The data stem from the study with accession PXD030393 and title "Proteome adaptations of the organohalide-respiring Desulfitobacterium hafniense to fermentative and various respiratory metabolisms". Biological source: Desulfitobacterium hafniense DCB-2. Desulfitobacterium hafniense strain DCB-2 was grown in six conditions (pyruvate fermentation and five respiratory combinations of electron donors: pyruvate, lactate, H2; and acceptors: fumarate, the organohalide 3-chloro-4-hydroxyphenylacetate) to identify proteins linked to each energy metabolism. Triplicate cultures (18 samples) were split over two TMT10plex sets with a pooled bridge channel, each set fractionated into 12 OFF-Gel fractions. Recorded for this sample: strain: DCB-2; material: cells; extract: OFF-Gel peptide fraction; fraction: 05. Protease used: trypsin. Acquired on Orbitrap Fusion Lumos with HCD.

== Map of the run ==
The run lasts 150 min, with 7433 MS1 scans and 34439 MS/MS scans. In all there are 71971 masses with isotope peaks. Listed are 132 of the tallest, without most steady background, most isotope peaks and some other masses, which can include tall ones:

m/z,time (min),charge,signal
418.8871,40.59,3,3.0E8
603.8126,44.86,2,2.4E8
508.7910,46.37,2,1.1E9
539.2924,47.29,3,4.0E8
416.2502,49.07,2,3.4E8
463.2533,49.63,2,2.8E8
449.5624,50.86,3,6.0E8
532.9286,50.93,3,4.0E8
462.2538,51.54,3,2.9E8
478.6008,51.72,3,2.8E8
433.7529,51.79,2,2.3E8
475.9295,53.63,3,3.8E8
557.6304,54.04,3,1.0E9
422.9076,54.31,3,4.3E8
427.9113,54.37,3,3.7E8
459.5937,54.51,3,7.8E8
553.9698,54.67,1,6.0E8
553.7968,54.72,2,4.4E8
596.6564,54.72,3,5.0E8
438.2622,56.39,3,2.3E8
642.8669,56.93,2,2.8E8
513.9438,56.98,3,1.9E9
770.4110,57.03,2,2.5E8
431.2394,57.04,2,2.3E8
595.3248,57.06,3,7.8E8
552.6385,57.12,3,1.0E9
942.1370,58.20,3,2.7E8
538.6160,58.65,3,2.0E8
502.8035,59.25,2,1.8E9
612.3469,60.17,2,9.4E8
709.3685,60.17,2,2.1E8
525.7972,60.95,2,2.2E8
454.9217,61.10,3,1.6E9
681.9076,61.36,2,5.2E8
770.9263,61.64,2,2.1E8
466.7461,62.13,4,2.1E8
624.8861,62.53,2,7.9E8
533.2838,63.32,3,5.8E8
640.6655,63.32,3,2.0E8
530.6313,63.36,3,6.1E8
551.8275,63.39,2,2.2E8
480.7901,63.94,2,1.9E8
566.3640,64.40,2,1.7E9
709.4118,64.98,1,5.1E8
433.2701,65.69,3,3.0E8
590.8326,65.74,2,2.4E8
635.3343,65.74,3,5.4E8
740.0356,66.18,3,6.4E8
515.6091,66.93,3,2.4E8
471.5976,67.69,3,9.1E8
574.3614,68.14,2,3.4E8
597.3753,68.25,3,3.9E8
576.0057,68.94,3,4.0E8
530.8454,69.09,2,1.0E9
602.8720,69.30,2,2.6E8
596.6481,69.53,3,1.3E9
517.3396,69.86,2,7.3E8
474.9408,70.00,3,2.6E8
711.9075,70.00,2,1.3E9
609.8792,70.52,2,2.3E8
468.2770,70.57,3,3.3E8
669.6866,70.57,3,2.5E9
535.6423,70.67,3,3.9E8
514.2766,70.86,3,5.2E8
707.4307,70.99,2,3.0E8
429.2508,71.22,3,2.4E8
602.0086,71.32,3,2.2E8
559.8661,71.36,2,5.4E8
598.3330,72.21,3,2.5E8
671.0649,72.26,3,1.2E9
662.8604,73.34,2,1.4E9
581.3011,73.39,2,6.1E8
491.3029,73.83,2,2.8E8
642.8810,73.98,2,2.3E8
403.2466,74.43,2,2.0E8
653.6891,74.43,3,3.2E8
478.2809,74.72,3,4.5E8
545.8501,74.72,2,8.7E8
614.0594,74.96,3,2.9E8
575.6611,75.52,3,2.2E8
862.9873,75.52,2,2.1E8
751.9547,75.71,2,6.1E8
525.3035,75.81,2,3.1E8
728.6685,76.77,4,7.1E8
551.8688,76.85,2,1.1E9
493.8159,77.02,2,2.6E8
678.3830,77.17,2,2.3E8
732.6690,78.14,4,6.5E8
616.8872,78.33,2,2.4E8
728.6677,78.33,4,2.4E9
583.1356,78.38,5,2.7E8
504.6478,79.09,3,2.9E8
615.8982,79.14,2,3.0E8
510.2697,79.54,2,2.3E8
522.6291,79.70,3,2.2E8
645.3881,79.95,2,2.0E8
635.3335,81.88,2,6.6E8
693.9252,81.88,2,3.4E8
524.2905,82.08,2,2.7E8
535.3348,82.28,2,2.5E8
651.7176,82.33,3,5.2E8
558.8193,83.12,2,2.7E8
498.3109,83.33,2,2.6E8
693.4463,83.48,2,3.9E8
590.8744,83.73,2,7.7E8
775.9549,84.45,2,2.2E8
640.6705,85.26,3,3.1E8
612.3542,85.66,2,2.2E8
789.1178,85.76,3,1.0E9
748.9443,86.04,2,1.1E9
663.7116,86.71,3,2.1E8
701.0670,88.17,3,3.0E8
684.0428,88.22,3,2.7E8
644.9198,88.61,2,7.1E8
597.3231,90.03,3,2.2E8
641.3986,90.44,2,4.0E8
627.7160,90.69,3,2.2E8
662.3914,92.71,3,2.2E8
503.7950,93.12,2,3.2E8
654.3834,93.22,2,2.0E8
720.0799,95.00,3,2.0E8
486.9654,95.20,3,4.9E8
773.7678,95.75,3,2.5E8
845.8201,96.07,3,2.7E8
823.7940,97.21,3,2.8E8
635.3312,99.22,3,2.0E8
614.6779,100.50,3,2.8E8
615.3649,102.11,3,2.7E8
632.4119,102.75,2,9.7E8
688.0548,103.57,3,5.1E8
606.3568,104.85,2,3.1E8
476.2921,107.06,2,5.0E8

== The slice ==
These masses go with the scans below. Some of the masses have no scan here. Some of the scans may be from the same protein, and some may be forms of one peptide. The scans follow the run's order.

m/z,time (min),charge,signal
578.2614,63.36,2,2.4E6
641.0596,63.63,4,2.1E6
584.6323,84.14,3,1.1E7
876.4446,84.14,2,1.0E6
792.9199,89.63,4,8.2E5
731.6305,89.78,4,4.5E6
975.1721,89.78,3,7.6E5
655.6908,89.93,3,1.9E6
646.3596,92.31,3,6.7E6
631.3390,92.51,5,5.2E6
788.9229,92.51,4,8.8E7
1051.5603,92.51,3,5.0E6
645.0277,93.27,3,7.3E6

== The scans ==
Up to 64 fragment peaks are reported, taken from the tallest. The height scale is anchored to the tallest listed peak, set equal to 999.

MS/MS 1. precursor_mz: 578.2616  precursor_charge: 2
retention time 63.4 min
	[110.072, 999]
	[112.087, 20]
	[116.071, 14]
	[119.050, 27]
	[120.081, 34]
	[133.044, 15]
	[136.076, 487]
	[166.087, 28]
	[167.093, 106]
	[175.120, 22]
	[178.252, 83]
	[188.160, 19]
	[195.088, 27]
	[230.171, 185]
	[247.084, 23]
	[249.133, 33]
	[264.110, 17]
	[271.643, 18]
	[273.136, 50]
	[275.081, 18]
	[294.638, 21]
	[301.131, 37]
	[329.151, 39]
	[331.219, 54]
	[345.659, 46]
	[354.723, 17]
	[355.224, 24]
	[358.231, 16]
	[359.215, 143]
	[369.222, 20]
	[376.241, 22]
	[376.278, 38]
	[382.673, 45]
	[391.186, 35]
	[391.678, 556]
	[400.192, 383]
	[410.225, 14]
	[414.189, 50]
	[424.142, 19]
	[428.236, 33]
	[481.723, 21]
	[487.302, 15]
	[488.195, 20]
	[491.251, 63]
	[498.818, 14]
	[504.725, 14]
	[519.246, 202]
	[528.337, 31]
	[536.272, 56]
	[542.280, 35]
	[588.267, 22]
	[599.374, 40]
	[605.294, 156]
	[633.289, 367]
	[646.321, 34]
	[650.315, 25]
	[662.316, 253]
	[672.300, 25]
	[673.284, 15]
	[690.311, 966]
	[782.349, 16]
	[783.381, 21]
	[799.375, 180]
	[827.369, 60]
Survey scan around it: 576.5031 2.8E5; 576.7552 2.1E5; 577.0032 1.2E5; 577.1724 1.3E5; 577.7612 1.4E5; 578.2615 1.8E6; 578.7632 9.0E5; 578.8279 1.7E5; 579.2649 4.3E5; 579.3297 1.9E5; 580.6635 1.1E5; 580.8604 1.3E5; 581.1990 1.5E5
Peptide candidates:
1. (tmt)-EC(cam)NGHYF	very likely
Source protein: Rhodanese domain protein (Dhaf_1508, B8FP35)
Interpreted peaks: imm H at 110.072, imm F at 120.081, imm C(cam) at 133.044, imm Y at 136.076, y1 at 166.087, internal GH-CO at 167.093, internal GH at 195.088, whole tag at 230.171, internal HY-CO at 273.136, internal C(cam)N at 275.081, internal HY at 301.131, y2 at 329.151, a1 at 331.219, b1 at 359.215, b5^2 at 414.189, a2 at 491.251, b2 at 519.246, a3 at 605.294, b3 at 633.289, a4 at 662.316, b4-H2O at 672.300, b4-NH3 at 673.284, b4 at 690.311, a5 at 799.375, b5 at 827.369

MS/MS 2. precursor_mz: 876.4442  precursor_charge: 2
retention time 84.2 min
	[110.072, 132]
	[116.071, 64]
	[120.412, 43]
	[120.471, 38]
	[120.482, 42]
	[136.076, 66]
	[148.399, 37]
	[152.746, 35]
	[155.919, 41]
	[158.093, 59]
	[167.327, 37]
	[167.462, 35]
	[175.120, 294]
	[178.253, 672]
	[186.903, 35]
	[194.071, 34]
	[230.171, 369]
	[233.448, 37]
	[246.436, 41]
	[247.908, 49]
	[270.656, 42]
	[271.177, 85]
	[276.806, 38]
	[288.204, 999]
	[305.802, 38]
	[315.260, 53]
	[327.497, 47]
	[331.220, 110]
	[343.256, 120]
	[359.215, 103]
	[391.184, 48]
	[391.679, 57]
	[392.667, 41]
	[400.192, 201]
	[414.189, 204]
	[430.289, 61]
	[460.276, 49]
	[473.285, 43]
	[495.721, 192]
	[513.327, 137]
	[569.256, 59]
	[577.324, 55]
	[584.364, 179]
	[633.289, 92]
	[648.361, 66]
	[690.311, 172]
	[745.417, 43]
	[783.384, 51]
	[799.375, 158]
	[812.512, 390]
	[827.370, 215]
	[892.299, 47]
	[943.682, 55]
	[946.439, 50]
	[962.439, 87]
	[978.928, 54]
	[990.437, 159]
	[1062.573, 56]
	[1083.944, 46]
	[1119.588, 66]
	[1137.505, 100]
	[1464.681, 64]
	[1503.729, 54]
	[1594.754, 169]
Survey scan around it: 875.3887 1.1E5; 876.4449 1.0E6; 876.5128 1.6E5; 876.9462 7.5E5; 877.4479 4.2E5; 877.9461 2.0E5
Compared with scan 1, this peptide measures about 596.37 Da heavier. Recurring here: scan 1's b1, b3, b4 and b5.
Peptide candidates:
1. (tmt)-EC(cam)NGHYFLVDIR	near certain
Source protein: Rhodanese domain protein (Dhaf_1508, B8FP35)
Interpreted peaks: imm H at 110.072, imm Y at 136.076, y1-NH3 at 158.093, y1 at 175.120, whole tag at 230.171, y2-NH3 at 271.177, y2 at 288.204, a1 at 331.220, b1 at 359.215, b6^2 at 495.721, b7^2 at 569.256, b3 at 633.289, b4 at 690.311, a5 at 799.375, b5 at 827.370, a6 at 962.439, b6 at 990.437, y8 at 1062.573, b7 at 1137.505, b10 at 1464.681

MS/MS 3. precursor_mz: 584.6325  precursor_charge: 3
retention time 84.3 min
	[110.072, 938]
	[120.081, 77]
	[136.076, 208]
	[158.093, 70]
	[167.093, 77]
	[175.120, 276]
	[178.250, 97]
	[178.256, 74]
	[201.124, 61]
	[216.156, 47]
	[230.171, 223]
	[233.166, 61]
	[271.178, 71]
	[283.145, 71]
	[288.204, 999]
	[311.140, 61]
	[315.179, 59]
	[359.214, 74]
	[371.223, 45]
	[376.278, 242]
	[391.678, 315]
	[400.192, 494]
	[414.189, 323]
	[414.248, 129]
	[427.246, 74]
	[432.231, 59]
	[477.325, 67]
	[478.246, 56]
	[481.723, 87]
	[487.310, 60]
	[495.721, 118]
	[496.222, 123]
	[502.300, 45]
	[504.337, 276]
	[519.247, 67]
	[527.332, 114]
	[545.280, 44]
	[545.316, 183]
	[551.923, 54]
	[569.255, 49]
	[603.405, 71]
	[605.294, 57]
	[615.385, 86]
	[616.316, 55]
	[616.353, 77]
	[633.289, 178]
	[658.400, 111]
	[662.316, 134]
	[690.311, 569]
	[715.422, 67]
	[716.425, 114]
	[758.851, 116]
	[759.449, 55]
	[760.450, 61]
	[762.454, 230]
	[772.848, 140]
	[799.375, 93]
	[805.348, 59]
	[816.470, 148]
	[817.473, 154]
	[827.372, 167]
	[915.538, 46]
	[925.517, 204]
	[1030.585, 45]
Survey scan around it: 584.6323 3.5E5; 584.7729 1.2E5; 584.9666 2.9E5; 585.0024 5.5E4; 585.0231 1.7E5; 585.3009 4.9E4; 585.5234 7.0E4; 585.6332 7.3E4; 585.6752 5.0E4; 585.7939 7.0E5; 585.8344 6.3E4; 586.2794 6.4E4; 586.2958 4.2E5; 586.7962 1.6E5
Same neutral mass as scan 2, in a different charge state and at about the same time. Recurring here: scan 2's b1, b3, b4, b5, b6^2, b7^2, y1 and y2.
Peptide candidates:
1. (tmt)-EC(cam)NGHYFLVDIR	near certain
Source protein: Rhodanese domain protein (Dhaf_1508, B8FP35)
Interpreted peaks: imm H at 110.072, imm F at 120.081, imm Y at 136.076, y1-NH3 at 158.093, y1 at 175.120, whole tag at 230.171, y2-NH3 at 271.178, internal YF-CO at 283.145, y2 at 288.204, internal YF at 311.140, b1 at 359.214, b5^2 at 414.189, b6^2 at 495.721, b6^2 isotope at 496.222, y4 at 502.300, b2 at 519.247, b7^2 at 569.255, a3 at 605.294, y5 at 615.385, b3 at 633.289, a4 at 662.316, b4 at 690.311, y6 at 762.454, a5 at 799.375, b5 at 827.372, y7 at 925.517

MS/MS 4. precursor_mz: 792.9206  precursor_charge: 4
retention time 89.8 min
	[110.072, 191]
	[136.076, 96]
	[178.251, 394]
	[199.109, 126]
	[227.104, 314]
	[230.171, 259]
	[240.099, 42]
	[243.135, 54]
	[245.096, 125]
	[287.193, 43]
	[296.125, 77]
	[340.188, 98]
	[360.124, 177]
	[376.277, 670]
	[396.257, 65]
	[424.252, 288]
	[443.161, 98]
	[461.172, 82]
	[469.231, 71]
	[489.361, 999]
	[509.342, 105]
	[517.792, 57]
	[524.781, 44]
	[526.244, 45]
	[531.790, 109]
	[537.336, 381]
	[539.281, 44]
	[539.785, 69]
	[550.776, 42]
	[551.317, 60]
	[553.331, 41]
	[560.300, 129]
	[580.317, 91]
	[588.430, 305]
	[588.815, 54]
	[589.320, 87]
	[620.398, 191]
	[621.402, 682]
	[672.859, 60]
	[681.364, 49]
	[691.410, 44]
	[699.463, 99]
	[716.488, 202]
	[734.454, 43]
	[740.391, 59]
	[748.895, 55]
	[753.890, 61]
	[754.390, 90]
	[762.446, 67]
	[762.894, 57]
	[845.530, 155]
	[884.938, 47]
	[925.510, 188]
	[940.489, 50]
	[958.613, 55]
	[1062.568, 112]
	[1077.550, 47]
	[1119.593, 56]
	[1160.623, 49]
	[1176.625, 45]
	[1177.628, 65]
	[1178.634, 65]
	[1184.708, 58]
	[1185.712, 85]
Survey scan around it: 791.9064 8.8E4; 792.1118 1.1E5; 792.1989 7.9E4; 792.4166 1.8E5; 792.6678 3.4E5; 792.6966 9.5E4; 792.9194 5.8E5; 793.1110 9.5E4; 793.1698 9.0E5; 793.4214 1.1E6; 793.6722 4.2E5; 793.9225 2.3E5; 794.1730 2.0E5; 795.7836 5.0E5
Peptide candidates:
1. (tmt)-GHIPGAYH(ox)VPSYPM(ox)DTPELEQVLK(tmt)	toss-up
2. (tmt)-GHIPGAYHVP(ox)SYPM(ox)DTPELEQVLK(tmt)	long shot
3. (tmt)-GHIPGAYH(ox)VPSYP(ox)MDTPELEQVLK(tmt)	long shot
The fragments leave the site open.
Source protein: Rhodanese domain protein (Dhaf_3866, B8FS94), if the peptide is right
Interpreted peaks for the leading candidate: imm H at 110.072, imm Y at 136.076, internal TP at 199.109, internal PE at 227.104, whole tag at 230.171, internal EL at 243.135, internal PM(ox) at 245.096, b1 at 287.193, internal PEL at 340.188, internal PM(ox)D at 360.124, y1 at 376.277, a2 at 396.257, b2 at 424.252, internal PM(ox)DT at 461.172, internal PELE at 469.231, y2 at 489.361, a3 at 509.342, b3 at 537.336, b8^2 at 539.785, b9-H2O^2 at 580.317, y3 at 588.430, b9^2 at 589.320, b11^2 at 681.364, b5 at 691.410, y4-NH3 at 699.463, y4 at 716.488, a6 at 734.454, b12-H2O^2 at 753.890, b12-H2O^2 isotope at 754.390, b6 at 762.446, b12^2 at 762.894, y5 at 845.530, b14^2 at 884.938, b7 at 925.510, y6 at 958.613, b9 at 1177.628, b9 isotope at 1178.634, y8 at 1184.708, y8 isotope at 1185.712

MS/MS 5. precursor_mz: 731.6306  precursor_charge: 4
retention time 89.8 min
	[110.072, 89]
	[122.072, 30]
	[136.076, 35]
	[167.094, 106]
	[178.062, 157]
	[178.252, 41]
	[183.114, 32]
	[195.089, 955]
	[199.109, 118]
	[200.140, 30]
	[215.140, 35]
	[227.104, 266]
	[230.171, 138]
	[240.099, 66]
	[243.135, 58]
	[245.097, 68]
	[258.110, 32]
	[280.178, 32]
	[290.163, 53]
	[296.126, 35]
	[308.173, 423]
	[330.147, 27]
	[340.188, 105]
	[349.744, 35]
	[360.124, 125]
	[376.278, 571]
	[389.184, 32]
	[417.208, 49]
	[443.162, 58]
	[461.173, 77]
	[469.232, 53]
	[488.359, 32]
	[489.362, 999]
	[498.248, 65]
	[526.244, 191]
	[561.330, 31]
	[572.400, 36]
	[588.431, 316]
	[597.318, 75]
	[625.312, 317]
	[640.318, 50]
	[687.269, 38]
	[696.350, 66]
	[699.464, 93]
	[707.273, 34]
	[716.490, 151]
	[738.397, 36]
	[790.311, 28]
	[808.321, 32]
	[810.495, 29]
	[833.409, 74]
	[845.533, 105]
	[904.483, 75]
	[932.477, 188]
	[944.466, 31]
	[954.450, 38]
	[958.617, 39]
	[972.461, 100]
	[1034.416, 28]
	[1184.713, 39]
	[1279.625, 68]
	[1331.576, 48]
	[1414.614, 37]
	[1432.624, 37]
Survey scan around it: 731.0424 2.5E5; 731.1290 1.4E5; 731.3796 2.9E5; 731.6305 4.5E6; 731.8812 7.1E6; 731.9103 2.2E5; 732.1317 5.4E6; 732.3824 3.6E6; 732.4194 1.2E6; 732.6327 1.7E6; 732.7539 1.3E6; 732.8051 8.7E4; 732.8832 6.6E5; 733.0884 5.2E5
Peptide candidates:
1. GHIPGAYHVPSYPM(ox)DTPELEQVLK(tmt)	very likely
2. GHIPGAYHVPSYP(ox)MDTPELEQVLK(tmt)	long shot
The fragments leave the site open.
Source protein: Rhodanese domain protein (Dhaf_3866, B8FS94)
Interpreted peaks for the leading candidate: imm H at 110.072, imm Y at 136.076, a2 at 167.094, b2 at 195.089, internal TP at 199.109, internal EL-CO at 215.140, internal PE at 227.104, whole tag at 230.171, internal EQ-H2O at 240.099, internal EL at 243.135, internal PM(ox) at 245.097, internal EQ at 258.110, a3 at 280.178, b3-H2O at 290.163, b3 at 308.173, internal PEL at 340.188, internal PM(ox)D at 360.124, y1 at 376.278, internal PGAY at 389.184, b8^2 at 417.208, internal PM(ox)DT at 461.173, internal PELE at 469.232, y2 at 489.362, internal PGAYH at 526.244, y3 at 588.431, internal PGAYHV at 625.312, b12^2 at 640.318, internal PM(ox)DTPE at 687.269, b7 at 696.350, y4-NH3 at 699.464, internal PSYPM(ox)D at 707.273, y4 at 716.490, b8 at 833.409, y5 at 845.533, y13^2 at 904.483, b9 at 932.477, y6 at 958.617, y8 at 1184.713, b12 at 1279.625

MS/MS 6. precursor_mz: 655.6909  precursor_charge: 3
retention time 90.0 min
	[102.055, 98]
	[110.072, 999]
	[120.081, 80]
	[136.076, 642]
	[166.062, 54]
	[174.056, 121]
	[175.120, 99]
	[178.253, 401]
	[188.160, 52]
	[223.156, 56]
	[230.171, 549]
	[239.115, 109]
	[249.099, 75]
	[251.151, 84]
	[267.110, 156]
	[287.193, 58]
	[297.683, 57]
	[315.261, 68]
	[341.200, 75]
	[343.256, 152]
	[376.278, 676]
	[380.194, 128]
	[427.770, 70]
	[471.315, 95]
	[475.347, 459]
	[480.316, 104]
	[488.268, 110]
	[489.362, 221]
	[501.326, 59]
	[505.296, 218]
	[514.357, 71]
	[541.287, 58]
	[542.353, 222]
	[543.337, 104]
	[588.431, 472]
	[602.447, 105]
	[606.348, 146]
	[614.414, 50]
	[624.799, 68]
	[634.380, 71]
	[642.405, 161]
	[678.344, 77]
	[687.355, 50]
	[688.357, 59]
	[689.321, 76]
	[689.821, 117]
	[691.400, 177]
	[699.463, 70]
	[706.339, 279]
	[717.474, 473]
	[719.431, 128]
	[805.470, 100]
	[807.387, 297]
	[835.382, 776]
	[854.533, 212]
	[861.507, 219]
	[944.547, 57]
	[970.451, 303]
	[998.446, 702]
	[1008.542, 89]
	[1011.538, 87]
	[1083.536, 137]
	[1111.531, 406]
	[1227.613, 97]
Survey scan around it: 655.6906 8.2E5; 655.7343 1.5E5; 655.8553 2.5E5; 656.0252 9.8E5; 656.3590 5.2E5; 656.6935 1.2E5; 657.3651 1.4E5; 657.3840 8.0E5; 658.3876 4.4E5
Peptide candidates:
1. (tmt)-SGNW(diox)EYLHELVK(tmt)	very likely
Source protein: tetrahydrofolate synthase (Dhaf_4360, B8FVG3)
Interpreted peaks: imm E at 102.055, imm H at 110.072, imm Y at 136.076, internal LH-CO at 223.156, whole tag at 230.171, internal HE-CO at 239.115, internal HE-H2O at 249.099, internal LH at 251.151, internal HE at 267.110, y1 at 376.278, internal LHE at 380.194, y5^2 at 427.770, y2 at 475.347, b3 at 488.268, y3 at 588.431, b8^2 at 624.799, a4 at 678.344, b9^2 at 689.321, b9^2 isotope at 689.821, y4-H2O at 699.463, b4 at 706.339, y4 at 717.474, a5 at 807.387, b5 at 835.382, y5 at 854.533, a6 at 970.451, b6 at 998.446, a7 at 1083.536, b7 at 1111.531

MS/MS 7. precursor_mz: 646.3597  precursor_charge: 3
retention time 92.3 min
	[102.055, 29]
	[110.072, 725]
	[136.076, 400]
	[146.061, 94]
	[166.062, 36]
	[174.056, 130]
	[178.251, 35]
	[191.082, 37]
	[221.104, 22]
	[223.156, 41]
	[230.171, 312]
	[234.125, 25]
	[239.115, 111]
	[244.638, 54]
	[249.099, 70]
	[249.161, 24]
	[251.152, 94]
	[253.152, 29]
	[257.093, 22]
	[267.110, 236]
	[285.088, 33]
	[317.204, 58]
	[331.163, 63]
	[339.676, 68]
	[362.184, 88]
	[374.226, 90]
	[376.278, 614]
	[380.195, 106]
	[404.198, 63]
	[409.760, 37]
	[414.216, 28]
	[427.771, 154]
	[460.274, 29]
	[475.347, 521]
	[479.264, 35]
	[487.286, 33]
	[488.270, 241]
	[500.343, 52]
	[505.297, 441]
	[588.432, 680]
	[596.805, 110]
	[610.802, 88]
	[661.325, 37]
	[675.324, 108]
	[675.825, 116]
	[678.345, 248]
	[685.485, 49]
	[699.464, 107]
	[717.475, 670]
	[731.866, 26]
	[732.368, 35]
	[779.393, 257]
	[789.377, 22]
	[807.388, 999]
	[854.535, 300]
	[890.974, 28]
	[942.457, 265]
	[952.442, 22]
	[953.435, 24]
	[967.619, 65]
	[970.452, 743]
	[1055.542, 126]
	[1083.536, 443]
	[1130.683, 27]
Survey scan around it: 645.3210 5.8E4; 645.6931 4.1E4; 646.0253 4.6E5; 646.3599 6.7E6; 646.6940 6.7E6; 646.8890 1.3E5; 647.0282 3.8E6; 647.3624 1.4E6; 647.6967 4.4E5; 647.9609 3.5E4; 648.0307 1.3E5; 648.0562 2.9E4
Against scan 6, this peptide measures about 27.99 Da lighter. The peaks in common include scan 6's b3, y1, y2, y3, y4, y5 and y5^2. Shifted by that mass, divided by the ion's charge: scan 6's b4 to 678.345, b5 to 807.388, b6 to 970.452, b7 to 1083.536, b8^2 to 610.802.
Peptide candidates:
1. (tmt)-SGNW(kyn)EYLHELVK(tmt)	very likely
Source protein: tetrahydrofolate synthase (Dhaf_4360, B8FVG3)
Interpreted peaks: imm E at 102.055, imm H at 110.072, imm Y at 136.076, internal LH-CO at 223.156, whole tag at 230.171, internal HE-CO at 239.115, internal HE-H2O at 249.099, internal LH at 251.152, internal HE at 267.110, b1 at 317.204, internal LHE-H2O at 362.184, b2 at 374.226, y1 at 376.278, internal LHE at 380.195, internal YLH at 414.216, y5^2 at 427.771, a3 at 460.274, y2 at 475.347, internal HELV at 479.264, b3 at 488.270, y3 at 588.432, b8^2 at 610.802, b9^2 at 675.324, b9^2 isotope at 675.825, b4 at 678.345, y4-H2O at 699.464, y4 at 717.475, b10^2 at 731.866, b10^2 isotope at 732.368, a5 at 779.393, b5-H2O at 789.377, b5 at 807.388, y5 at 854.535, a6 at 942.457, b6-H2O at 952.442, y6 at 967.619, b6 at 970.452, a7 at 1055.542, b7 at 1083.536, y7 at 1130.683

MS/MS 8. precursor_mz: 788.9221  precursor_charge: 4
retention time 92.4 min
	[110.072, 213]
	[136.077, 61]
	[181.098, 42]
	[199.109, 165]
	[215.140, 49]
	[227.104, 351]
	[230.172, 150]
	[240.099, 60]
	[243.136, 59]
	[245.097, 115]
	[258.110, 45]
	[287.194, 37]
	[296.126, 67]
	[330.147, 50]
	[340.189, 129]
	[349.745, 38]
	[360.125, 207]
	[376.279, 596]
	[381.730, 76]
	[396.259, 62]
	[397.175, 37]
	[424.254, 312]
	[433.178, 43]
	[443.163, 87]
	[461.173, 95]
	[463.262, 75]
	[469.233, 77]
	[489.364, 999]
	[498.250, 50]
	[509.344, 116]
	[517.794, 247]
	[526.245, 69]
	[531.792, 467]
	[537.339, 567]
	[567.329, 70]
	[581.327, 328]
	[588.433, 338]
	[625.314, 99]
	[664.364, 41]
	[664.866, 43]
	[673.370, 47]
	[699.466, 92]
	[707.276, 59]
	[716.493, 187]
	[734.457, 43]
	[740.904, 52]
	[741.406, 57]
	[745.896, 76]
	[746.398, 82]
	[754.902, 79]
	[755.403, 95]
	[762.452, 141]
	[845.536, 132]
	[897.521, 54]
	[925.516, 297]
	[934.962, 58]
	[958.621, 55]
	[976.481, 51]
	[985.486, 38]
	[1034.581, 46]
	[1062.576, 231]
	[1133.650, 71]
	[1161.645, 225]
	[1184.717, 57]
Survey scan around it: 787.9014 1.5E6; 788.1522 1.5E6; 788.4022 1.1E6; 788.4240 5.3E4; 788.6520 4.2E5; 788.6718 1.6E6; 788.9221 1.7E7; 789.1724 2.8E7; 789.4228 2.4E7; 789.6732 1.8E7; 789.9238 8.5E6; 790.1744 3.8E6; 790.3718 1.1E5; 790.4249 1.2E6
Compared with scan 5, the neutral mass is about 229.17 Da heavier. Shared peaks include scan 5's y1, y2, y3, y4, y5, y6 and y8. Moved by the same mass, divided by the ion's charge: that scan's b2 to 424.254, b3 to 537.339, b7 to 925.516, b8 to 1062.576, b8^2 to 531.792.
Peptide candidates:
1. (tmt)-GHIPGAYHVPSYPM(ox)DTPELEQVLK(tmt)	near certain
Source protein: Rhodanese domain protein (Dhaf_3866, B8FS94)
Interpreted peaks: imm H at 110.072, imm Y at 136.077, internal TP-H2O at 181.098, internal TP at 199.109, internal EL-CO at 215.140, internal PE at 227.104, whole tag at 230.172, internal EQ-H2O at 240.099, internal EL at 243.136, internal PM(ox) at 245.097, internal EQ at 258.110, b1 at 287.194, internal PEL at 340.189, internal PM(ox)D at 360.125, y1 at 376.279, b6^2 at 381.730, a2 at 396.259, b2 at 424.254, internal PM(ox)DT at 461.173, b7^2 at 463.262, internal PELE at 469.233, y2 at 489.364, a3 at 509.344, internal PGAYH at 526.245, b8^2 at 531.792, b3 at 537.339, b9^2 at 581.327, y3 at 588.433, internal PGAYHV at 625.314, b11-H2O^2 at 664.364, b11-H2O^2 isotope at 664.866, b11^2 at 673.370, y4-NH3 at 699.466, internal PSYPM(ox)D at 707.276, y4 at 716.493, a6 at 734.457, b12-H2O^2 at 745.896, b12-H2O^2 isotope at 746.398, b12^2 at 754.902, b12^2 isotope at 755.403, b6 at 762.452, y5 at 845.536, a7 at 897.521, b7 at 925.516, y6 at 958.621, a8 at 1034.581, b8 at 1062.576, a9 at 1133.650, b9 at 1161.645, y8 at 1184.717

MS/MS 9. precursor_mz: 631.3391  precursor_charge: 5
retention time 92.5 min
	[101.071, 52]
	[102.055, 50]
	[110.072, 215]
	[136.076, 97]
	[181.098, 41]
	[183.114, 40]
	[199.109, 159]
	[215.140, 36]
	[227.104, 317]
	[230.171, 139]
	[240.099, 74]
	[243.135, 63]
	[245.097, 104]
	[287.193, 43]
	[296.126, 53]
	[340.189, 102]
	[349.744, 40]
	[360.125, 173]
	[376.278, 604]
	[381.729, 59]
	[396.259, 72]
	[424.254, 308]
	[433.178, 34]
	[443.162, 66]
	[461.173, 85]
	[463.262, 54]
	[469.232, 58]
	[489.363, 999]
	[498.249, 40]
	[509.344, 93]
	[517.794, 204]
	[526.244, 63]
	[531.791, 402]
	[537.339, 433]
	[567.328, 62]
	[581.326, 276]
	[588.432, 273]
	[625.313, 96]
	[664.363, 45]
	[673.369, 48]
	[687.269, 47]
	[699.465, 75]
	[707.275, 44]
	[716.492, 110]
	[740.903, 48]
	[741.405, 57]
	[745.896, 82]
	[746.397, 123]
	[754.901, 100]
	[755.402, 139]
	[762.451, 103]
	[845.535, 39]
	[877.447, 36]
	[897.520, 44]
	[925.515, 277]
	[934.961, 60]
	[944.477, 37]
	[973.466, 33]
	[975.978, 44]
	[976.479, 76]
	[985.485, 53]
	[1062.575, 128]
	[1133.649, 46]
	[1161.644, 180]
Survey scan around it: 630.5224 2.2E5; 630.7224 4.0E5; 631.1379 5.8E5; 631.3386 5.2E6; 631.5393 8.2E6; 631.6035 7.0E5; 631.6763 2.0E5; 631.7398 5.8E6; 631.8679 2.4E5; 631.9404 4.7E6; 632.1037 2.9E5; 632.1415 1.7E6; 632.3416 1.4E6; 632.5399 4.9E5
Same neutral mass as scan 8, in a different charge state and at about the same time. Recurring here: scan 8's b9^2, b11^2, b12^2, y1, y2, y3, y4 and y5.
Peptide candidates:
1. (tmt)-GHIPGAYHVPSYPM(ox)DTPELEQVLK(tmt)	near certain
Source protein: Rhodanese domain protein (Dhaf_3866, B8FS94)
Interpreted peaks: imm Q at 101.071, imm E at 102.055, imm H at 110.072, imm Y at 136.076, internal TP-H2O at 181.098, internal TP at 199.109, internal EL-CO at 215.140, internal PE at 227.104, whole tag at 230.171, internal EL at 243.135, internal PM(ox) at 245.097, b1 at 287.193, internal PEL at 340.189, internal PM(ox)D at 360.125, y1 at 376.278, b6^2 at 381.729, a2 at 396.259, b2 at 424.254, internal PM(ox)DT at 461.173, b7^2 at 463.262, internal PELE at 469.232, y2 at 489.363, a3 at 509.344, internal PGAYH at 526.244, b8^2 at 531.791, b3 at 537.339, b9^2 at 581.326, y3 at 588.432, internal PGAYHV at 625.313, b11-H2O^2 at 664.363, b11^2 at 673.369, internal PM(ox)DTPE at 687.269, y4-NH3 at 699.465, internal PSYPM(ox)D at 707.275, y4 at 716.492, b12-H2O^2 at 745.896, b12-H2O^2 isotope at 746.397, b12^2 at 754.901, b12^2 isotope at 755.402, b6 at 762.451, y5 at 845.535, a7 at 897.520, b7 at 925.515, b16-H2O^2 at 975.978, b16-H2O^2 isotope at 976.479, b8 at 1062.575, a9 at 1133.649, b9 at 1161.644

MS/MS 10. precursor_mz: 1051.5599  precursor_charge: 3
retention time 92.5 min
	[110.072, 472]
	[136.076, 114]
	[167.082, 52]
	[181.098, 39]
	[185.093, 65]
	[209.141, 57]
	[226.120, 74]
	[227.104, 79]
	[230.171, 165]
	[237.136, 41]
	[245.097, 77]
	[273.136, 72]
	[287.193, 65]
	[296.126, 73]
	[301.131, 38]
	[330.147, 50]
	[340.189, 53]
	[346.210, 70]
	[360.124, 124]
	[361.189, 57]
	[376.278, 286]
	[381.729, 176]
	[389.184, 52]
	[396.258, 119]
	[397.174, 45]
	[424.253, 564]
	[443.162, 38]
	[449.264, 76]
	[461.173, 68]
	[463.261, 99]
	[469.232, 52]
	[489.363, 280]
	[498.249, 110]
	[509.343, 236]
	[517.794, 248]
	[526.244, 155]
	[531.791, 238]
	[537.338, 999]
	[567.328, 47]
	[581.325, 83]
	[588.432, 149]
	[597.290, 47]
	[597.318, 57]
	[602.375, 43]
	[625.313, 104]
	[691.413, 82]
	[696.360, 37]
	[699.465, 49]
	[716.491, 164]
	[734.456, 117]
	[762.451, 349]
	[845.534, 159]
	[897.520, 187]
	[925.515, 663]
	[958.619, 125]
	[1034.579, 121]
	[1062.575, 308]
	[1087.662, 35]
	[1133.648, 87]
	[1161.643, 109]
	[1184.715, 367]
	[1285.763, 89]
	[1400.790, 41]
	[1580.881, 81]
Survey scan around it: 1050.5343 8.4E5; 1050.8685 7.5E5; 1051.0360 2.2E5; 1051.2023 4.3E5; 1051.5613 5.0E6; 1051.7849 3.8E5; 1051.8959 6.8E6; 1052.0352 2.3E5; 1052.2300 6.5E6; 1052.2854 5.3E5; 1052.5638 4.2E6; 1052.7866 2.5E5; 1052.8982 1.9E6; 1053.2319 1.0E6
Same neutral mass as scan 9, in a different charge state and at about the same time. Recurring here: scan 9's b8^2, b9, b9^2, y1, y2, y3, y4 and y5.
Peptide candidates:
1. (tmt)-GHIPGAYHVPSYPM(ox)DTPELEQVLK(tmt)	near certain
Source protein: Rhodanese domain protein (Dhaf_3866, B8FS94)
Interpreted peaks: imm H at 110.072, imm Y at 136.076, internal PS-H2O at 167.082, internal PS at 185.093, internal HV-CO at 209.141, internal PGA at 226.120, internal PE at 227.104, whole tag at 230.171, internal HV at 237.136, internal PM(ox) at 245.097, internal YH-CO at 273.136, b1 at 287.193, internal YH at 301.131, internal PEL at 340.189, b5^2 at 346.210, internal PM(ox)D at 360.124, y1 at 376.278, b6^2 at 381.729, internal PGAY at 389.184, a2 at 396.258, b2 at 424.253, internal PM(ox)DT at 461.173, b7^2 at 463.261, internal PELE at 469.232, y2 at 489.363, a3 at 509.343, internal PGAYH at 526.244, b8^2 at 531.791, b3 at 537.338, b9^2 at 581.325, y3 at 588.432, internal PELEQ at 597.290, internal PGAYHV at 625.313, b5 at 691.413, internal PELEQV at 696.360, y4-NH3 at 699.465, y4 at 716.491, a6 at 734.456, b6 at 762.451, y5 at 845.534, a7 at 897.520, b7 at 925.515, y6 at 958.619, a8 at 1034.579, b8 at 1062.575, y7 at 1087.662, a9 at 1133.648, b9 at 1161.643, y8 at 1184.715, y9 at 1285.763, y10 at 1400.790, y12-CH4SO at 1580.881

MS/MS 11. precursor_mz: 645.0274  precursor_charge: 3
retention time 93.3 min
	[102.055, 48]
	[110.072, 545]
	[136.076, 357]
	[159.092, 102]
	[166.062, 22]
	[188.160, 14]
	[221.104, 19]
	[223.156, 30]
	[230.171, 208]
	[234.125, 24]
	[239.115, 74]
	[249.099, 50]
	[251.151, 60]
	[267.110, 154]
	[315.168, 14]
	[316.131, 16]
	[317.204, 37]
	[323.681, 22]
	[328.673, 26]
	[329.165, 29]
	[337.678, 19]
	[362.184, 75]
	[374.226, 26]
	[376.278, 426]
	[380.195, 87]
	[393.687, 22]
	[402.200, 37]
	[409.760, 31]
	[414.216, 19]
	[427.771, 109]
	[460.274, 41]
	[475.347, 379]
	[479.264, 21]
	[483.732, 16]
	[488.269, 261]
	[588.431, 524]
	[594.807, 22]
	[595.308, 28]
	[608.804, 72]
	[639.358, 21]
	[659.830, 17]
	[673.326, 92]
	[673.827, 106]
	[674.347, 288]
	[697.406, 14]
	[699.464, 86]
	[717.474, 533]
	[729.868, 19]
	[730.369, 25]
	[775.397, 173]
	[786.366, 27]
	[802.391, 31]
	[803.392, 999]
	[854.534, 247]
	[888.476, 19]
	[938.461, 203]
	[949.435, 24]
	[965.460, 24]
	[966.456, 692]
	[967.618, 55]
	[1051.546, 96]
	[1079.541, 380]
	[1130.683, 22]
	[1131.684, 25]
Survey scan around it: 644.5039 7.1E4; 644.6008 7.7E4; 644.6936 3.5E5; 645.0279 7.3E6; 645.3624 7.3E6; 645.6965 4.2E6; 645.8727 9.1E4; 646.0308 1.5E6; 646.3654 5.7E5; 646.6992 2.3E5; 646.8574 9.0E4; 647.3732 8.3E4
Compared with scan 7, the neutral mass is about 4.00 Da lighter. Recurring here: that scan's y1, y2, y3, y4, y5, y5^2, y6 and y7. Moved by the same mass, divided by the ion's charge: that scan's b4 to 674.347, b5 to 803.392, b6 to 966.456, b7 to 1079.541, b8^2 to 608.804.
Peptide candidates:
1. (tmt)-SGNWEYLHELVK(tmt)	near certain
Source protein: tetrahydrofolate synthase (Dhaf_4360, B8FVG3)
Interpreted peaks: imm E at 102.055, imm H at 110.072, imm Y at 136.076, imm W at 159.092, internal LH-CO at 223.156, whole tag at 230.171, internal HE-CO at 239.115, internal HE-H2O at 249.099, internal LH at 251.151, internal HE at 267.110, internal WE at 316.131, b1 at 317.204, internal LHE-H2O at 362.184, b2 at 374.226, y1 at 376.278, internal LHE at 380.195, internal YLH at 414.216, y5^2 at 427.771, a3 at 460.274, y2 at 475.347, internal HELV at 479.264, b3 at 488.269, y3 at 588.431, b8^2 at 608.804, precursor-NH3^3 at 639.358, b9^2 at 673.326, b9^2 isotope at 673.827, b4 at 674.347, y4-H2O at 699.464, y4 at 717.474, b10^2 at 729.868, b10^2 isotope at 730.369, a5 at 775.397, b5-NH3 at 786.366, b5 at 803.392, y5 at 854.534, a6 at 938.461, b6-NH3 at 949.435, b6 at 966.456, y6 at 967.618, a7 at 1051.546, b7 at 1079.541, y7 at 1130.683, y7 isotope at 1131.684

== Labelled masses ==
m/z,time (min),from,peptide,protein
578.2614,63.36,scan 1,(tmt)-EC(cam)NGHYF,Rhodanese domain protein (B8FP35)
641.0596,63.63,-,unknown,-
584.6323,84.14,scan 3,(tmt)-EC(cam)NGHYFLVDIR,Rhodanese domain protein (B8FP35)
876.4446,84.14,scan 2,(tmt)-EC(cam)NGHYFLVDIR,Rhodanese domain protein (B8FP35)
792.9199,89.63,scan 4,(tmt)-GHIPGAYH(ox)VPSYPM(ox)DTPELEQVLK(tmt) (only a guess),"Rhodanese domain protein (B8FS94), if the peptide is right"
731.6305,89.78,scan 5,GHIPGAYHVPSYPM(ox)DTPELEQVLK(tmt) (site uncertain),Rhodanese domain protein (B8FS94)
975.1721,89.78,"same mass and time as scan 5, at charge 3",GHIPGAYHVPSYPM(ox)DTPELEQVLK(tmt) (site uncertain),Rhodanese domain protein (B8FS94)
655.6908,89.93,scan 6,(tmt)-SGNW(diox)EYLHELVK(tmt),tetrahydrofolate synthase (B8FVG3)
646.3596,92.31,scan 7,(tmt)-SGNW(kyn)EYLHELVK(tmt),tetrahydrofolate synthase (B8FVG3)
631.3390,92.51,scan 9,(tmt)-GHIPGAYHVPSYPM(ox)DTPELEQVLK(tmt),Rhodanese domain protein (B8FS94)
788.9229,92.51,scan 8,(tmt)-GHIPGAYHVPSYPM(ox)DTPELEQVLK(tmt),Rhodanese domain protein (B8FS94)
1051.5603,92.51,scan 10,(tmt)-GHIPGAYHVPSYPM(ox)DTPELEQVLK(tmt),Rhodanese domain protein (B8FS94)
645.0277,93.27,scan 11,(tmt)-SGNWEYLHELVK(tmt),tetrahydrofolate synthase (B8FVG3)

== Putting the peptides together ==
- Scans 1, 2 and 3: 2 peptides of Rhodanese domain protein (Dhaf_1508, B8FP35). These scans cover residues 75-86 of its 352 residues.